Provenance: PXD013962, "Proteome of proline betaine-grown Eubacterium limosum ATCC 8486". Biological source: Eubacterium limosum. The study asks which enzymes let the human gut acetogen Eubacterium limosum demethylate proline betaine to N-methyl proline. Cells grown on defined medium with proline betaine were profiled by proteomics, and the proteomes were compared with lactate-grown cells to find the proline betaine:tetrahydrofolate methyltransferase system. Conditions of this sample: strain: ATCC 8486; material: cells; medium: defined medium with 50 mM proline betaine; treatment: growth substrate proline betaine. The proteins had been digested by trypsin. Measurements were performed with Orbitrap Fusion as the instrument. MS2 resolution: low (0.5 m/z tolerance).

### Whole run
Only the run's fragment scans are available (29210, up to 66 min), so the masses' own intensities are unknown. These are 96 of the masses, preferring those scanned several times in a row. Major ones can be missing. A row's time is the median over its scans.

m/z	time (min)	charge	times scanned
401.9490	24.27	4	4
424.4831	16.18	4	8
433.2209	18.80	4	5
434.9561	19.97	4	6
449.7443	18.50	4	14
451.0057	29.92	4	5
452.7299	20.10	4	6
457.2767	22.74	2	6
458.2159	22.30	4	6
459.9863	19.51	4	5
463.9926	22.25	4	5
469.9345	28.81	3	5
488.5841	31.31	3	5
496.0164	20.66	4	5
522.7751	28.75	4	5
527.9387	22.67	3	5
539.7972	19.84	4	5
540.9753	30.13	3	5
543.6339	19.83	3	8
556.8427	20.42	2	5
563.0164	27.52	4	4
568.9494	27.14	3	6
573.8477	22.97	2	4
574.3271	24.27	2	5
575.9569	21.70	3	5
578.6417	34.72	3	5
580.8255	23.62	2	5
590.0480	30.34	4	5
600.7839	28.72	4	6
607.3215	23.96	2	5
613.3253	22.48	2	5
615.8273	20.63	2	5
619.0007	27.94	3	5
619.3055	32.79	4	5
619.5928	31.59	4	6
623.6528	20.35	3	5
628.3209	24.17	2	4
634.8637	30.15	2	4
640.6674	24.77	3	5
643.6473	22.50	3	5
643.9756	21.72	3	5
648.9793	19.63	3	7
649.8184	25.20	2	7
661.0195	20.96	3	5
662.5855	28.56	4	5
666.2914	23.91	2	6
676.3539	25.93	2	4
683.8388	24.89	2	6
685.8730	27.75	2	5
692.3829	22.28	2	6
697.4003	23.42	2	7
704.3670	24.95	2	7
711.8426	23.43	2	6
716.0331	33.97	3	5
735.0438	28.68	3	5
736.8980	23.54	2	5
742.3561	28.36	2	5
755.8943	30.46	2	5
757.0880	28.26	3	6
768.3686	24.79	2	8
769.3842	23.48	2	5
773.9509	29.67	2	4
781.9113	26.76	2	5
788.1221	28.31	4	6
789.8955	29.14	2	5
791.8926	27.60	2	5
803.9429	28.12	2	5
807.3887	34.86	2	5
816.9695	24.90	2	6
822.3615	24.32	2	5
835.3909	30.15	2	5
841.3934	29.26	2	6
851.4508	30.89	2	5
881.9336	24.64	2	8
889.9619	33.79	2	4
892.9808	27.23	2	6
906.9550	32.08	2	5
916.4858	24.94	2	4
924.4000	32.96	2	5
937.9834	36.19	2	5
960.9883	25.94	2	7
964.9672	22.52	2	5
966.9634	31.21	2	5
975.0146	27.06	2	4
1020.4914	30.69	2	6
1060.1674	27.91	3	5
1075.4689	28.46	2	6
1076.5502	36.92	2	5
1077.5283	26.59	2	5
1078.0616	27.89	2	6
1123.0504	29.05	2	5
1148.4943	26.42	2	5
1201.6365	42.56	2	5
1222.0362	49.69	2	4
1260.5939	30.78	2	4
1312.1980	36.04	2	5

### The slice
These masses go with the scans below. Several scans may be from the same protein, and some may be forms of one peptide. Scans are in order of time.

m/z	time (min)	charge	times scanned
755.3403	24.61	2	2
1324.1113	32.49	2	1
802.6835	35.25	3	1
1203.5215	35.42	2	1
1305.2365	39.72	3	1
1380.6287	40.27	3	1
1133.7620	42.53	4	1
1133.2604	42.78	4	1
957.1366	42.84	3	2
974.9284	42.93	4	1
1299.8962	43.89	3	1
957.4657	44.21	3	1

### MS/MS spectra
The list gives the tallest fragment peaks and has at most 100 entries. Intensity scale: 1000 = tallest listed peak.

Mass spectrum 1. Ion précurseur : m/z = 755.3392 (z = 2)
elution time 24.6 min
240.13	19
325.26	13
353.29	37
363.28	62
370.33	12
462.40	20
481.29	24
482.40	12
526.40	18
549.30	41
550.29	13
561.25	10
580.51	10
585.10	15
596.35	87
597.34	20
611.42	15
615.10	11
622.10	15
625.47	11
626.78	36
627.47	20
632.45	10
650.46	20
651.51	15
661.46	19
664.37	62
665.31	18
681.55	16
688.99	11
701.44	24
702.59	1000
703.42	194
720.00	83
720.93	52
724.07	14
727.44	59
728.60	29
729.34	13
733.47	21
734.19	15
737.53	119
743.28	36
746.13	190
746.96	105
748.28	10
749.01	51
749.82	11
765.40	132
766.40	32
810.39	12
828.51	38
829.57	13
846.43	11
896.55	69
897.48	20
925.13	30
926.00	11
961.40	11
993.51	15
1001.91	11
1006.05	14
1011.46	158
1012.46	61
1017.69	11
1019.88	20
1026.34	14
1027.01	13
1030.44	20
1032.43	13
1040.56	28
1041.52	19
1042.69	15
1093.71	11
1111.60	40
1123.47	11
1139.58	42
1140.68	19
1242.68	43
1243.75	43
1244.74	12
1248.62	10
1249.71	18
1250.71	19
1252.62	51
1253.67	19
Leading candidate: EQLQDMTDSVTDK
Confidence in the match: very high
Protein: YtxH domain-containing protein (B2M23_11735, A0AAC9W2Y6)
What each peak is: 353.29 -> b(3)-18; 363.28 -> y(3); 481.29 -> b(4)-18; 549.30 -> y(5); 550.29 -> y(5)+i; 596.35 -> b(5)-18; 626.78 -> y(11)^2; 664.37 -> y(6); 665.31 -> y(6)+i; 727.44 -> b(6)-18; 728.60 -> b(6)-18+i; 746.13 -> prec-18^2; 765.40 -> y(7); 766.40 -> y(7)+i; 828.51 -> b(7)-18; 829.57 -> b(7)-18+i; 896.55 -> y(8); 897.48 -> y(8)+i; 1011.46 -> y(9); 1012.46 -> y(9)+i; 1030.44 -> b(9)-18; 1139.58 -> y(10); 1140.68 -> y(10)+i; 1252.62 -> y(11); 1253.67 -> y(11)+i

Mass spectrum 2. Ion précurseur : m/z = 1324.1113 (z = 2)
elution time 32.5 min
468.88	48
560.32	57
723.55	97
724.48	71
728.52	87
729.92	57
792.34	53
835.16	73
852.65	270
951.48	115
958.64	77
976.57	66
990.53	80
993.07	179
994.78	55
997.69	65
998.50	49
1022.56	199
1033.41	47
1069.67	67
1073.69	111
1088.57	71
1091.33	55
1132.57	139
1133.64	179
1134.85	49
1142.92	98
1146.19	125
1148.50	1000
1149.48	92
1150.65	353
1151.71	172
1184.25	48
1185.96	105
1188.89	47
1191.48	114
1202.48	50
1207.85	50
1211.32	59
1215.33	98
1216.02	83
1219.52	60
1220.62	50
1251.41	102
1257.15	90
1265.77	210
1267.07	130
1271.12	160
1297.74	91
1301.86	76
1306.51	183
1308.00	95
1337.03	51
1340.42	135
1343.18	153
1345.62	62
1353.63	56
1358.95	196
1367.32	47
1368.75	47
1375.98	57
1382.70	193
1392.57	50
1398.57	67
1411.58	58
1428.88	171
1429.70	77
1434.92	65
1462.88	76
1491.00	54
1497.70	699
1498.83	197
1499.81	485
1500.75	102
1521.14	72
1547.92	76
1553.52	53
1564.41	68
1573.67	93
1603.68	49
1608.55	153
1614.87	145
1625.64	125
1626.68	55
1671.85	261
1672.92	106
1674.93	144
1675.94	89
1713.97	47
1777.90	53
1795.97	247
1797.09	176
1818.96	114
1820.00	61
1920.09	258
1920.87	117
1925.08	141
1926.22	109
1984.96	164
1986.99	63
Leading candidate: IKDGAQDTFGDAYDQAVEYGENLK
Confidence in the match: very high
Protein: YtxH domain-containing protein (B2M23_11735, A0AAC9W2Y6)
What each peak is: 560.32 -> y(5); 723.55 -> y(6); 728.52 -> b(7); 852.65 -> y(7); 951.48 -> y(8); 958.64 -> b(9)-18; 976.57 -> b(9); 1022.56 -> y(9); 1033.41 -> b(10); 1133.64 -> y(10)-17; 1146.19 -> y(21)^2; 1148.50 -> b(11); 1149.48 -> b(11)+i; 1150.65 -> y(10); 1151.71 -> y(10)+i; 1219.52 -> b(12); 1220.62 -> b(12)+i; 1251.41 -> b(23)^2; 1265.77 -> y(11); 1382.70 -> b(13); 1428.88 -> y(12); 1429.70 -> y(12)+i; 1497.70 -> b(14); 1498.83 -> b(14)+i; 1499.81 -> y(13); 1500.75 -> y(13)+i; 1614.87 -> y(14); 1625.64 -> b(15); 1626.68 -> b(15)+i; 1671.85 -> y(15); 1672.92 -> y(15)+i; 1777.90 -> b(17)-18; 1795.97 -> b(17); 1797.09 -> b(17)+i; 1818.96 -> y(16); 1820.00 -> y(16)+i; 1920.09 -> y(17); 1925.08 -> b(18); 1926.22 -> b(18)+i

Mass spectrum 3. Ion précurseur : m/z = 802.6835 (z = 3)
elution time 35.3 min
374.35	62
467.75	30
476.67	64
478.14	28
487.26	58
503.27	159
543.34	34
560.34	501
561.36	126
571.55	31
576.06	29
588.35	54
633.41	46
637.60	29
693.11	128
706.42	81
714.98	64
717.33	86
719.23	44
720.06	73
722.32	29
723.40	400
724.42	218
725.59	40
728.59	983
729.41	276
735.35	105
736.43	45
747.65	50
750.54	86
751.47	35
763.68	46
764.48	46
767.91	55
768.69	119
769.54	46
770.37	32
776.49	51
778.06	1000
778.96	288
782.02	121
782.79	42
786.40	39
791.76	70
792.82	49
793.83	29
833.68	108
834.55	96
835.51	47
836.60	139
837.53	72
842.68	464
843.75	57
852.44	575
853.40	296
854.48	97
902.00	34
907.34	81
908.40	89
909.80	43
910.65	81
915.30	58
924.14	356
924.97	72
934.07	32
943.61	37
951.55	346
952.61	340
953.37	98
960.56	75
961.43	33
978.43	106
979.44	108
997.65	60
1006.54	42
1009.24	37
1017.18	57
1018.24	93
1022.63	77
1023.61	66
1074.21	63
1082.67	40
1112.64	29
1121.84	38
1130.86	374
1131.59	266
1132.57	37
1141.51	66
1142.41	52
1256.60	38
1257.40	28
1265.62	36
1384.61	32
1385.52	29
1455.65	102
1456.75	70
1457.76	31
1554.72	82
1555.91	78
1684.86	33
Compared with scan 2, the neutral mass is about 241.18 Da lighter. Shared peaks include scan 2's y(5), y(6), y(7), y(8), y(9) and y(11). Moved by the same mass: scan 2's b(7) to 487.26 (b(5) here), b(9) to 735.35 (b(7) here), b(11) to 907.34 (b(9) here), b(12) to 978.43 (b(10) here), b(13) to 1141.51 (b(11) here).
Leading candidate: DGAQDTFGDAYDQAVEYGENLK
Confidence in the match: very high
Protein: YtxH domain-containing protein (B2M23_11735, A0AAC9W2Y6)
What each peak is: 374.35 -> y(3); 487.26 -> b(5); 503.27 -> y(4); 543.34 -> y(5)-17; 560.34 -> y(5); 561.36 -> y(5)+i; 588.35 -> b(6); 633.41 -> y(11)^2; 693.11 -> b(13)^2; 714.98 -> y(12)^2; 717.33 -> b(7)-18; 723.40 -> y(6); 724.42 -> y(6)+i; 728.59 -> b(14)^2; 735.35 -> b(7); 736.43 -> b(7)+i; 750.54 -> y(13)^2; 778.06 -> b(15)^2; 836.60 -> y(15)^2; 842.68 -> b(16)^2; 852.44 -> y(7); 853.40 -> y(7)+i; 907.34 -> b(9); 924.14 -> b(17)^2; 951.55 -> y(8); 960.56 -> y(17)^2; 978.43 -> b(10); 1018.24 -> y(18)^2; 1022.63 -> y(9); 1130.86 -> b(21)^2; 1141.51 -> b(11); 1142.41 -> b(11)+i; 1256.60 -> b(12); 1257.40 -> b(12)+i; 1265.62 -> y(11); 1384.61 -> b(13); 1385.52 -> b(13)+i; 1455.65 -> b(14); 1456.75 -> b(14)+i; 1554.72 -> b(15); 1555.91 -> b(15)+i

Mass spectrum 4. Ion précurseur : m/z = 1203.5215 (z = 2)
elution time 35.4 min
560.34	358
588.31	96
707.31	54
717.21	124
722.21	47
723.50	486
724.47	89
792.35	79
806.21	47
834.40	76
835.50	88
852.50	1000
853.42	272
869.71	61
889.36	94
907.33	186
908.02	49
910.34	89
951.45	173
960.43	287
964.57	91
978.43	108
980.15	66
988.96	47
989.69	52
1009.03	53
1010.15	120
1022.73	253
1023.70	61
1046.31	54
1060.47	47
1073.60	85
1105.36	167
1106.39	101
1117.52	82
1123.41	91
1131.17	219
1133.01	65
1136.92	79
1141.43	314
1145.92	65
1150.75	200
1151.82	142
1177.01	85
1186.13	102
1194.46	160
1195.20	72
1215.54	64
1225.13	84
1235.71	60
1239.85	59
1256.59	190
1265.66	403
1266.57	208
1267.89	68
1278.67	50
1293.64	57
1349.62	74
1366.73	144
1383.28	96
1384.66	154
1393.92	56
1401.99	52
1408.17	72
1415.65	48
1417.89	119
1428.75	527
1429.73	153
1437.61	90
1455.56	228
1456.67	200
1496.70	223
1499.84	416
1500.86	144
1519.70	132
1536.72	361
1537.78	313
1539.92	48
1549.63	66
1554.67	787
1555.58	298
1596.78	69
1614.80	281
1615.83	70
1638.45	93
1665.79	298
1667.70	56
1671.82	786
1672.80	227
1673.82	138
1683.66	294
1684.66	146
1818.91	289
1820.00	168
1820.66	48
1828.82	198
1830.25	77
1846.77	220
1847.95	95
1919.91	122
The same neutral mass as scan 3, in a different charge state and at about the same time. Shared peaks include that scan's b(14), b(15), y(5), y(6), y(7), y(8), y(9) and y(11).
Leading candidate: DGAQDTFGDAYDQAVEYGENLK
Confidence in the match: very high
Protein: YtxH domain-containing protein (B2M23_11735, A0AAC9W2Y6)
What each peak is: 560.34 -> y(5); 588.31 -> b(6); 707.31 -> a(7); 723.50 -> y(6); 724.47 -> y(6)+i; 792.35 -> b(8); 834.40 -> y(7)-18; 835.50 -> y(7)-17; 852.50 -> y(7); 853.42 -> y(7)+i; 889.36 -> b(9)-18; 907.33 -> b(9); 951.45 -> y(8); 960.43 -> b(10)-18; 978.43 -> b(10); 1009.03 -> y(18)-18^2; 1022.73 -> y(9); 1023.70 -> y(9)+i; 1117.52 -> y(20)^2; 1123.41 -> b(11)-18; 1141.43 -> b(11); 1150.75 -> y(10); 1151.82 -> y(10)+i; 1194.46 -> prec-18^2; 1256.59 -> b(12); 1265.66 -> y(11); 1266.57 -> y(11)+i; 1384.66 -> b(13); 1428.75 -> y(12); 1429.73 -> y(12)+i; 1437.61 -> b(14)-18; 1455.56 -> b(14); 1456.67 -> b(14)+i; 1499.84 -> y(13); 1500.86 -> y(13)+i; 1536.72 -> b(15)-18; 1537.78 -> b(15)-18+i; 1554.67 -> b(15); 1555.58 -> b(15)+i; 1596.78 -> y(14)-18; 1614.80 -> y(14); 1615.83 -> y(14)+i; 1665.79 -> b(16)-18; 1671.82 -> y(15); 1672.80 -> y(15)+i; 1683.66 -> b(16); 1684.66 -> b(16)+i; 1818.91 -> y(16); 1820.00 -> y(16)+i; 1828.82 -> b(17)-18; 1846.77 -> b(17); 1847.95 -> b(17)+i; 1919.91 -> y(17)

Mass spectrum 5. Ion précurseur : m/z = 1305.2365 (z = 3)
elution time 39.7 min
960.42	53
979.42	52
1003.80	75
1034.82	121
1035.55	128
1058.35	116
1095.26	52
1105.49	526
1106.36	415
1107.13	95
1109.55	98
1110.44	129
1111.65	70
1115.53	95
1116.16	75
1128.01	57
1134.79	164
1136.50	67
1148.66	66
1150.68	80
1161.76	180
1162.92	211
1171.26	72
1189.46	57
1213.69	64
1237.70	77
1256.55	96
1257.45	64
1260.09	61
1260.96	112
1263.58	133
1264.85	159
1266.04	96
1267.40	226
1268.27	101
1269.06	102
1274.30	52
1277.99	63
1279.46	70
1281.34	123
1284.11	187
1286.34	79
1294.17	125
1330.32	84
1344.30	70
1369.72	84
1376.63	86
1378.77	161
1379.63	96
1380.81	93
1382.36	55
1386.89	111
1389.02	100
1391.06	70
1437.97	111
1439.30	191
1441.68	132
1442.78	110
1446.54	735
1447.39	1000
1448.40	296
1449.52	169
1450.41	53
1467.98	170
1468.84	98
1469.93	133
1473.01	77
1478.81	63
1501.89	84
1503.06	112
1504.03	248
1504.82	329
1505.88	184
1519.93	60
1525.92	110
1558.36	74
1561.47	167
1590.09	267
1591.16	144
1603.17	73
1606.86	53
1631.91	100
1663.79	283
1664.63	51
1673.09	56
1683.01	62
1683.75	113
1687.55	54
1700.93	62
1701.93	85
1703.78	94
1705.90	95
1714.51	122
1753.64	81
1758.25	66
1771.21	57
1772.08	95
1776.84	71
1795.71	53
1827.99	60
Leading candidate: DGAQDTFGDAYDQAVEYGENLKEQLQDM[Oxidation]TDSVTDK selected as M+1
Confidence in the match: moderate
Protein: YtxH domain-containing protein (B2M23_11735, A0AAC9W2Y6), if the peptide is right
What each peak is: 960.42 -> b(10)-18; 1115.53 -> y(19)^2; 1256.55 -> b(12); 1257.45 -> b(12)+i; 1386.89 -> y(24)^2; 1504.03 -> y(26)^2; 1561.47 -> y(27)^2; 1590.09 -> y(28)^2; 1683.75 -> b(16); 1771.21 -> y(31)^2

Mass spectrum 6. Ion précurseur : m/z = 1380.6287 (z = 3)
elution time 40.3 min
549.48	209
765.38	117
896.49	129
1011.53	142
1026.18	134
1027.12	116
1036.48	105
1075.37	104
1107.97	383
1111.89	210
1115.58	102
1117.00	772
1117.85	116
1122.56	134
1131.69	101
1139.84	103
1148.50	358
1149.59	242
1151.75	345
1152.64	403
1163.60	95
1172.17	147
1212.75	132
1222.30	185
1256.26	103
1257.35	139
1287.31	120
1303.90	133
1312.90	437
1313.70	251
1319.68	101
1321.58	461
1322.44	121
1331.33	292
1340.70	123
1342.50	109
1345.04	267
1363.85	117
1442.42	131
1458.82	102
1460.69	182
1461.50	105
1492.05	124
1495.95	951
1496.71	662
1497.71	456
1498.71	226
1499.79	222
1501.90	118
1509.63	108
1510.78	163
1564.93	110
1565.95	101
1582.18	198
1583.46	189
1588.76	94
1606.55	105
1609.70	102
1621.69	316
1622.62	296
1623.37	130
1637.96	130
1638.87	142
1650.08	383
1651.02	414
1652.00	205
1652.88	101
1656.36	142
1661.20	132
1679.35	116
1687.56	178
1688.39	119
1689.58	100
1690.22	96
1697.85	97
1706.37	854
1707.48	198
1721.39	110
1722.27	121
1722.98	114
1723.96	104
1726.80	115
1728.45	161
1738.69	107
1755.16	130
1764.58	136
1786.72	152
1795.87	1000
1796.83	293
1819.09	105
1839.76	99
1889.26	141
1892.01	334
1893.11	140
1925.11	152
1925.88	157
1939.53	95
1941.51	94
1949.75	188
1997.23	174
Leading candidate: IKDGAQDTFGDAYDQ[Deamidated]AVEYGENLKEQLQDMTDSVTDK selected as M+1
Confidence in the match: low
Other possibilities: IKDGAQDTFGDAYDQAVEYGEN[Deamidated]LKEQLQDMTDSVTDK selected as M+1 (very low); IKDGAQDTFGDAYDQAVEYGENLKEQ[Deamidated]LQDMTDSVTDK selected as M+1 (very low); IKDGAQDTFGDAYDQAVEYGENLKEQLQ[Deamidated]DMTDSVTDK selected as M+1 (very low)
Protein: YtxH domain-containing protein (B2M23_11735, A0AAC9W2Y6)
What each peak is under the best match: 549.48 -> y(5); 765.38 -> y(7); 896.49 -> y(8); 1011.53 -> y(9); 1026.18 -> y(18)^2; 1107.97 -> y(19)^2; 1148.50 -> b(11); 1149.59 -> b(11)+i; 1172.17 -> y(20)^2; 1257.35 -> y(22)^2; 1321.58 -> y(23)^2; 1460.69 -> y(25)^2; 1495.95 -> y(26)^2; 1509.63 -> y(13); 1564.93 -> b(28)^2; 1582.18 -> y(28)^2; 1609.70 -> b(15)-17; 1637.96 -> y(14); 1638.87 -> y(14)+i; 1697.85 -> b(16); 1706.37 -> y(30)^2; 1738.69 -> b(31)^2; 1795.87 -> b(32)^2; 1889.26 -> b(34)^2; 1892.01 -> y(34)^2; 1939.53 -> b(35)^2; 1949.75 -> y(35)^2; 1997.23 -> b(36)^2

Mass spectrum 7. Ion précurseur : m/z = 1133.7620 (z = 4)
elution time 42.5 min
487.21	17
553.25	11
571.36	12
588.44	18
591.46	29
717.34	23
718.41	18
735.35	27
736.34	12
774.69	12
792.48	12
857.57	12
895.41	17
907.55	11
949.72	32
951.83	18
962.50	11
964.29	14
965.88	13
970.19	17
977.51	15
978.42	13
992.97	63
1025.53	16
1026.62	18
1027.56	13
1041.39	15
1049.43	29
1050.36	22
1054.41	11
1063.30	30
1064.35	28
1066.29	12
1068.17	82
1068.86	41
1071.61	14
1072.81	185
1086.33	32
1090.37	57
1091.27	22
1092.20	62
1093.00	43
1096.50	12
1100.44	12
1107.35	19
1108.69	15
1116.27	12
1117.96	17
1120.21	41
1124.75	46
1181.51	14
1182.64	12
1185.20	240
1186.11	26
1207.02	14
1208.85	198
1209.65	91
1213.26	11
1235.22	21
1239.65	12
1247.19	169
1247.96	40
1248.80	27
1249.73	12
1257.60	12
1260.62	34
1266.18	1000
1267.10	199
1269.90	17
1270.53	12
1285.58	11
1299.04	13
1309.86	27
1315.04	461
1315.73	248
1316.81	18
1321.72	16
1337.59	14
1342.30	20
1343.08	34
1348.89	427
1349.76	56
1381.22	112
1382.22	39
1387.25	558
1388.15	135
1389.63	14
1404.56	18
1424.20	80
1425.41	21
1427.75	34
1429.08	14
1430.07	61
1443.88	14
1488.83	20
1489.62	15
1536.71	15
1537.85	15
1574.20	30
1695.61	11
Leading candidate: DGAQDTFGDAYDQAVEYGENLKEQLQDMTDSVTDKVNQYK selected as M+3
Confidence in the match: low
Other possibilities: DGAQDTFGDAYDQAVEYGENLKEQLQDMTDSVTDKVN[Deamidated]QYK selected as M+2 (very low); DGAQDTFGDAYDQAVEYGEN[Deamidated]LKEQLQDMTDSVTDKVNQYK selected as M+2 (very low); DGAQDTFGDAYDQAVEYGENLKEQLQDMTDSVTDKVNQ[Deamidated]YK selected as M+2 (very low)
The extra dalton could be deamidation or an isotope peak.
Protein: YtxH domain-containing protein (B2M23_11735, A0AAC9W2Y6)
What each peak is under the best match: 591.46 -> y(10)^2; 717.34 -> b(7)-18; 735.35 -> b(7); 736.34 -> b(7)+i; 949.72 -> y(24)^3; 1049.43 -> y(27)^3; 1315.04 -> y(34)^3

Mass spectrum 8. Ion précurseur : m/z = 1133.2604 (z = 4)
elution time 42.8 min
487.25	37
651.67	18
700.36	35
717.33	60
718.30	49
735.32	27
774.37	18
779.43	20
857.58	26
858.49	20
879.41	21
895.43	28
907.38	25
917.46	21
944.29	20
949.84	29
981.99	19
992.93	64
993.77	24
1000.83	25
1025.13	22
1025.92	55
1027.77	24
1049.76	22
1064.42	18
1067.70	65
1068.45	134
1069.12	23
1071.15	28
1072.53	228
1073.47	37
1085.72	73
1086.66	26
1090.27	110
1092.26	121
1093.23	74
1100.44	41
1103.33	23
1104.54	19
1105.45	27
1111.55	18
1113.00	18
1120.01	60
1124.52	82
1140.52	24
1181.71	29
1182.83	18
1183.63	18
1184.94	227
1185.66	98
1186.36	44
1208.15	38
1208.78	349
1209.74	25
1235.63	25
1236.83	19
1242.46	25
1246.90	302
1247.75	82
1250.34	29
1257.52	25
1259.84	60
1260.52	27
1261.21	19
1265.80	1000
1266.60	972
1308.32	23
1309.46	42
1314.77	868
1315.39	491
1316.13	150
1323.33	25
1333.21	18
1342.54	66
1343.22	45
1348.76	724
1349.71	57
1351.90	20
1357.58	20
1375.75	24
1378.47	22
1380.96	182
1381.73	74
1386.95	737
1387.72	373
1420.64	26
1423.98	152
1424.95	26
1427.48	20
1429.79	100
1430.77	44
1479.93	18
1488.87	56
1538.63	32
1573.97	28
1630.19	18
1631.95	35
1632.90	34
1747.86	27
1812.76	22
Leading candidate: DGAQDTFGDAYDQAVEYGENLKEQLQDMTDSVTDKVNQYK selected as M+1
Confidence in the match: moderate
Other possibilities: DGAQDTFGDAYDQAVEYGEN[Deamidated]LKEQLQDMTDSVTDKVNQYK (very low)
The extra dalton could be deamidation or an isotope peak.
Protein: YtxH domain-containing protein (B2M23_11735, A0AAC9W2Y6), if the peptide is right
What each peak is under the best match: 487.25 -> b(5); 717.33 -> b(7)-18; 735.32 -> b(7); 907.38 -> b(9); 1092.26 -> y(28)^3; 1124.52 -> b(11)-17 or y(29)-18^3; 1181.71 -> y(10); 1182.83 -> y(10)+i; 1184.94 -> y(30)^3; 1185.66 -> b(22)-18^2; 1246.90 -> y(32)^3; 1265.80 -> y(33)^3; 1314.77 -> y(34)^3; 1348.76 -> y(35)^3; 1380.96 -> y(36)-18^3 or y(36)-17^3; 1386.95 -> y(36)^3; 1423.98 -> y(24)^2; 1429.79 -> y(37)^3

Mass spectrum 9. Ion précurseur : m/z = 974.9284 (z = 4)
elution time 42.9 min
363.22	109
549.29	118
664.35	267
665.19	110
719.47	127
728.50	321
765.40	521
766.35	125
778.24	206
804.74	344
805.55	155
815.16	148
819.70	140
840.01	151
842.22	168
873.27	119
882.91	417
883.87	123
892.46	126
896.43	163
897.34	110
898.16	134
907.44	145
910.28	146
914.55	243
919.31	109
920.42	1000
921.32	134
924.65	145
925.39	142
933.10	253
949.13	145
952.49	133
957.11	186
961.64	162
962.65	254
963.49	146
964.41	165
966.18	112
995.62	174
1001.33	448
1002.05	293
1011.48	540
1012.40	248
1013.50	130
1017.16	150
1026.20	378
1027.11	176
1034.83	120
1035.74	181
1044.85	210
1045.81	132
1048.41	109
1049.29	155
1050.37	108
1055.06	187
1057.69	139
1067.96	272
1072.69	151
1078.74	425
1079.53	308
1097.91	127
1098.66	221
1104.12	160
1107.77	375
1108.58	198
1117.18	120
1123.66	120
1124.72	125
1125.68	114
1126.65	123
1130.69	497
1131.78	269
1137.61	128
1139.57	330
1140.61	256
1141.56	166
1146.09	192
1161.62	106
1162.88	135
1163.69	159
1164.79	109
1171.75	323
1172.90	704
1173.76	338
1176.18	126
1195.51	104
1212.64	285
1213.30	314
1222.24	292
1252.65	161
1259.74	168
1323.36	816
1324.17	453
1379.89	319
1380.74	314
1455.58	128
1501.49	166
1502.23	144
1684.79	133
Relative to scan 3, this peptide measures about 1490.66 Da heavier. Recurring here: scan 3's b(9), b(14), b(14)^2 and b(21)^2.
Leading candidate: DGAQDTFGDAYDQAVEYGENLKEQLQDMTDSVTDK
Confidence in the match: very high
Protein: YtxH domain-containing protein (B2M23_11735, A0AAC9W2Y6)
What each peak is: 363.22 -> y(3); 549.29 -> y(5); 664.35 -> y(6); 665.19 -> y(6)+i; 728.50 -> b(14)^2; 765.40 -> y(7); 766.35 -> y(7)+i; 896.43 -> y(8); 897.34 -> y(8)+i; 907.44 -> b(9); 933.10 -> y(16)^2; 952.49 -> b(18)^2; 1011.48 -> y(9); 1012.40 -> y(9)+i; 1017.16 -> b(19)^2 or y(18)-18^2; 1026.20 -> y(18)^2; 1104.12 -> y(29)^3; 1107.77 -> y(19)^2; 1130.69 -> b(21)^2; 1139.57 -> y(10); 1140.61 -> y(10)+i; 1176.18 -> y(31)^3; 1252.65 -> y(11); 1323.36 -> b(24)^2; 1379.89 -> b(25)^2; 1455.58 -> b(14); 1501.49 -> b(27)^2

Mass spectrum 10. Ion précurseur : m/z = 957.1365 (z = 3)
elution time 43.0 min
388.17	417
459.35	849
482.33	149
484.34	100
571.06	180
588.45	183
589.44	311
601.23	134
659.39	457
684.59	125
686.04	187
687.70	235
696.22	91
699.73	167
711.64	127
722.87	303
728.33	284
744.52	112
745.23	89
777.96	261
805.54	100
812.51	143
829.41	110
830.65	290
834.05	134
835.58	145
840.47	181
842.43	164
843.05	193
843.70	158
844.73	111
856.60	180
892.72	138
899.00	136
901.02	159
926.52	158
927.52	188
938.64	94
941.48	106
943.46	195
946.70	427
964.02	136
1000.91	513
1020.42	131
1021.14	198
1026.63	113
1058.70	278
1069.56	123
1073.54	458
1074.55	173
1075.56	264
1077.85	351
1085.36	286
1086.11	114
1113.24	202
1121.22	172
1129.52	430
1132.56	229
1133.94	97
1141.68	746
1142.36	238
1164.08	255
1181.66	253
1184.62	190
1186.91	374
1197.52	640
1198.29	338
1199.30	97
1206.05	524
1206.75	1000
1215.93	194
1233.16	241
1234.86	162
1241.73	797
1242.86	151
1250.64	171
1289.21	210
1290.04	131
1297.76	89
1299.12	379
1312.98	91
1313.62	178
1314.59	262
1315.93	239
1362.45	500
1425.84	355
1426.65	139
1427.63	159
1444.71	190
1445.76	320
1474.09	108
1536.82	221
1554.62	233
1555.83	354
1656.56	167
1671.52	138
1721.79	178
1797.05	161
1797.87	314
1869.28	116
Leading candidate: IQEIQDEVNQDIEELNEELEALQK
Confidence in the match: very high
Protein: YtxH domain-containing protein (B2M23_11735, A0AAC9W2Y6)
What each peak is: 388.17 -> y(3); 459.35 -> y(4); 484.34 -> b(4); 588.45 -> y(5); 722.87 -> y(12)^2; 777.96 -> b(13)^2; 812.51 -> y(7)-18; 830.65 -> y(7); 842.43 -> b(14)^2; 856.60 -> b(7); 899.00 -> b(15)^2; 901.02 -> y(15)^2; 941.48 -> y(8)-18; 1020.42 -> b(17)^2; 1069.56 -> b(9); 1073.54 -> y(9); 1074.55 -> y(9)+i; 1085.36 -> b(18)^2; 1129.52 -> y(19)^2; 1141.68 -> b(19)^2; 1186.91 -> y(10); 1197.52 -> b(10); 1206.05 -> b(20)^2; 1241.73 -> b(21)^2; 1289.21 -> b(22)-18^2; 1297.76 -> y(11)-18; 1314.59 -> y(22)^2; 1362.45 -> b(23)^2; 1425.84 -> b(12); 1426.65 -> b(12)+i; 1444.71 -> y(12); 1554.62 -> b(13); 1797.05 -> b(15)

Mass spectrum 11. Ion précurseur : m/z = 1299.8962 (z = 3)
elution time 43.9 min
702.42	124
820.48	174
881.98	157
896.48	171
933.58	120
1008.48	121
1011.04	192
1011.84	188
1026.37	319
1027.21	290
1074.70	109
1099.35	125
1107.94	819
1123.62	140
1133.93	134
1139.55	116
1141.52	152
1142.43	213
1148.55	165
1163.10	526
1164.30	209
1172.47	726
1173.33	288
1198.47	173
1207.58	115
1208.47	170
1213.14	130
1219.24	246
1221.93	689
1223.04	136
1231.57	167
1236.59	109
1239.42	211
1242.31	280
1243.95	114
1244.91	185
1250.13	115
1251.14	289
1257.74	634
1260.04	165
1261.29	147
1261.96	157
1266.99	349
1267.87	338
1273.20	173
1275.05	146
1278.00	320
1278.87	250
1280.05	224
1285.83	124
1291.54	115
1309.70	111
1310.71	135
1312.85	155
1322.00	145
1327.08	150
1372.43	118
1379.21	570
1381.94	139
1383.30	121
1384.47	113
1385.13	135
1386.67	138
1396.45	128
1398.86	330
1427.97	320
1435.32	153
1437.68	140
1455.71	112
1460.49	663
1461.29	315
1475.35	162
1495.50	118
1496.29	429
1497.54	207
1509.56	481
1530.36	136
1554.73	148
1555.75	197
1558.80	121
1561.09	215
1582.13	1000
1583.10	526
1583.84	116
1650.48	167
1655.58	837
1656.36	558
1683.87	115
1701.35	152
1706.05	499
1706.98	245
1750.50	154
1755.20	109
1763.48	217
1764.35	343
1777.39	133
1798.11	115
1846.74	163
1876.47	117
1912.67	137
Compared with scan 9, the neutral mass is about 0.98 Da heavier. Shared peaks include scan 9's b(14), y(8), y(10), y(16)^2, y(18)^2 and y(19)^2.
Leading candidate: DGAQDTFGDAYDQAVEYGEN[Deamidated]LKEQLQDMTDSVTDK
Confidence in the match: moderate
Other possibilities: DGAQDTFGDAYDQAVEYGENLKEQ[Deamidated]LQDMTDSVTDK (very low); DGAQDTFGDAYDQAVEYGENLKEQLQ[Deamidated]DMTDSVTDK (very low)
The site of the modification is ambiguous.
Protein: YtxH domain-containing protein (B2M23_11735, A0AAC9W2Y6)
What each peak is under the best match: 896.48 -> y(8); 933.58 -> y(16)^2; 1026.37 -> y(18)^2; 1074.70 -> b(20)^2; 1107.94 -> y(19)^2; 1139.55 -> y(10); 1141.52 -> b(11); 1172.47 -> y(20)^2; 1221.93 -> y(21)^2; 1239.42 -> b(12)-17; 1257.74 -> y(22)^2; 1322.00 -> y(23)^2; 1379.21 -> y(24)^2; 1455.71 -> b(14); 1460.49 -> y(25)^2; 1496.29 -> y(26)^2; 1509.56 -> y(13); 1554.73 -> b(15); 1582.13 -> y(28)^2; 1655.58 -> y(29)^2; 1683.87 -> b(16); 1706.05 -> y(30)^2; 1846.74 -> b(17); 1876.47 -> b(34)^2

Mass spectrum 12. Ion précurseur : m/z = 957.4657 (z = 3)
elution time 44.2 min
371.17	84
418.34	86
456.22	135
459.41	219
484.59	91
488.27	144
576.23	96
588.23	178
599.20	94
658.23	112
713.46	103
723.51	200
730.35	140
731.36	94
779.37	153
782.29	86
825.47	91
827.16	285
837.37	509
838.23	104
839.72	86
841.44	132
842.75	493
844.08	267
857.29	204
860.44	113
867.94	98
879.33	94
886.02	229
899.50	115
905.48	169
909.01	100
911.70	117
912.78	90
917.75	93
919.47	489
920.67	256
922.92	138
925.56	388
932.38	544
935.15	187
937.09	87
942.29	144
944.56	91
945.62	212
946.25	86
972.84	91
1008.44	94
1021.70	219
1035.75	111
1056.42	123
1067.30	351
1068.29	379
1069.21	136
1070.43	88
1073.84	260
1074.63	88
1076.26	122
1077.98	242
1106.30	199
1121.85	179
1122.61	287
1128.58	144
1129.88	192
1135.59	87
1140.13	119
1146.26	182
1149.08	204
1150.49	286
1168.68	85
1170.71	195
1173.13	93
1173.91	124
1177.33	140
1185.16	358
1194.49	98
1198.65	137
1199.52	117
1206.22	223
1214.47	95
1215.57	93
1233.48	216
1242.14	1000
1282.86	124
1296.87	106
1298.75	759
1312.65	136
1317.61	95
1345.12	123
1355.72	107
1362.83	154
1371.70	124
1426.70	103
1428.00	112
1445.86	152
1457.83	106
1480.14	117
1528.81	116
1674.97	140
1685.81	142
Compared with scan 10, this peptide measures about 0.99 Da heavier. The peaks in common include scan 10's b(14)^2, b(15)^2, b(21)^2, b(23)^2, y(4) and y(5).
Leading candidate: IQEIQDEVN[Deamidated]QDIEELNEELEALQK
Confidence in the match: low
Other possibilities: IQEIQDEVNQ[Deamidated]DIEELNEELEALQK (very low); IQEIQ[Deamidated]DEVNQDIEELNEELEALQK (very low); IQEIQDEVNQDIEELN[Deamidated]EELEALQK (very low)
The site of the modification is ambiguous.
Protein: YtxH domain-containing protein (B2M23_11735, A0AAC9W2Y6)
What each peak is under the best match: 371.17 -> b(3); 459.41 -> y(4); 588.23 -> y(5); 779.37 -> y(13)^2; 837.37 -> y(14)^2; 842.75 -> b(14)^2; 899.50 -> b(15)^2; 1185.16 -> y(20)-18^2; 1198.65 -> b(10); 1199.52 -> b(10)+i; 1242.14 -> b(21)^2; 1298.75 -> b(22)^2; 1362.83 -> b(23)^2; 1426.70 -> b(12)

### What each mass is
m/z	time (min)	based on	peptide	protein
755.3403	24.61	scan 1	EQLQDMTDSVTDK	YtxH domain-containing protein (A0AAC9W2Y6)
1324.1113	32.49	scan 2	IKDGAQDTFGDAYDQAVEYGENLK	YtxH domain-containing protein (A0AAC9W2Y6)
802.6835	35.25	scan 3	DGAQDTFGDAYDQAVEYGENLK	YtxH domain-containing protein (A0AAC9W2Y6)
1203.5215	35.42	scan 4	DGAQDTFGDAYDQAVEYGENLK	YtxH domain-containing protein (A0AAC9W2Y6)
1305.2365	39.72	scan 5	DGAQDTFGDAYDQAVEYGENLKEQLQDM[Oxidation]TDSVTDK selected as M+1 (uncertain)	YtxH domain-containing protein (A0AAC9W2Y6), if the peptide is right
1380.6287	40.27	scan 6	IKDGAQDTFGDAYDQ[Deamidated]AVEYGENLKEQLQDMTDSVTDK selected as M+1 (uncertain)	YtxH domain-containing protein (A0AAC9W2Y6)
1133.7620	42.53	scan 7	DGAQDTFGDAYDQAVEYGENLKEQLQDMTDSVTDKVNQYK selected as M+3 (uncertain)	YtxH domain-containing protein (A0AAC9W2Y6)
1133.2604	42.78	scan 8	DGAQDTFGDAYDQAVEYGENLKEQLQDMTDSVTDKVNQYK selected as M+1 (uncertain)	YtxH domain-containing protein (A0AAC9W2Y6), if the peptide is right
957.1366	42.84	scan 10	IQEIQDEVNQDIEELNEELEALQK	YtxH domain-containing protein (A0AAC9W2Y6)
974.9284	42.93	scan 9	DGAQDTFGDAYDQAVEYGENLKEQLQDMTDSVTDK	YtxH domain-containing protein (A0AAC9W2Y6)
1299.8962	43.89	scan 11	DGAQDTFGDAYDQAVEYGEN[Deamidated]LKEQLQDMTDSVTDK (site uncertain)	YtxH domain-containing protein (A0AAC9W2Y6)
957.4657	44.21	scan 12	IQEIQDEVN[Deamidated]QDIEELNEELEALQK (site uncertain)	YtxH domain-containing protein (A0AAC9W2Y6)

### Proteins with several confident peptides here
- Scans 1, 2, 3, 4, 6, 7, 9, 10, 11 and 12: 7 peptides of YtxH domain-containing protein (B2M23_11735, A0AAC9W2Y6). These scans cover residues 38-79 and 86-109 of its 161 residues. Scans 5 and 8 may belong here too.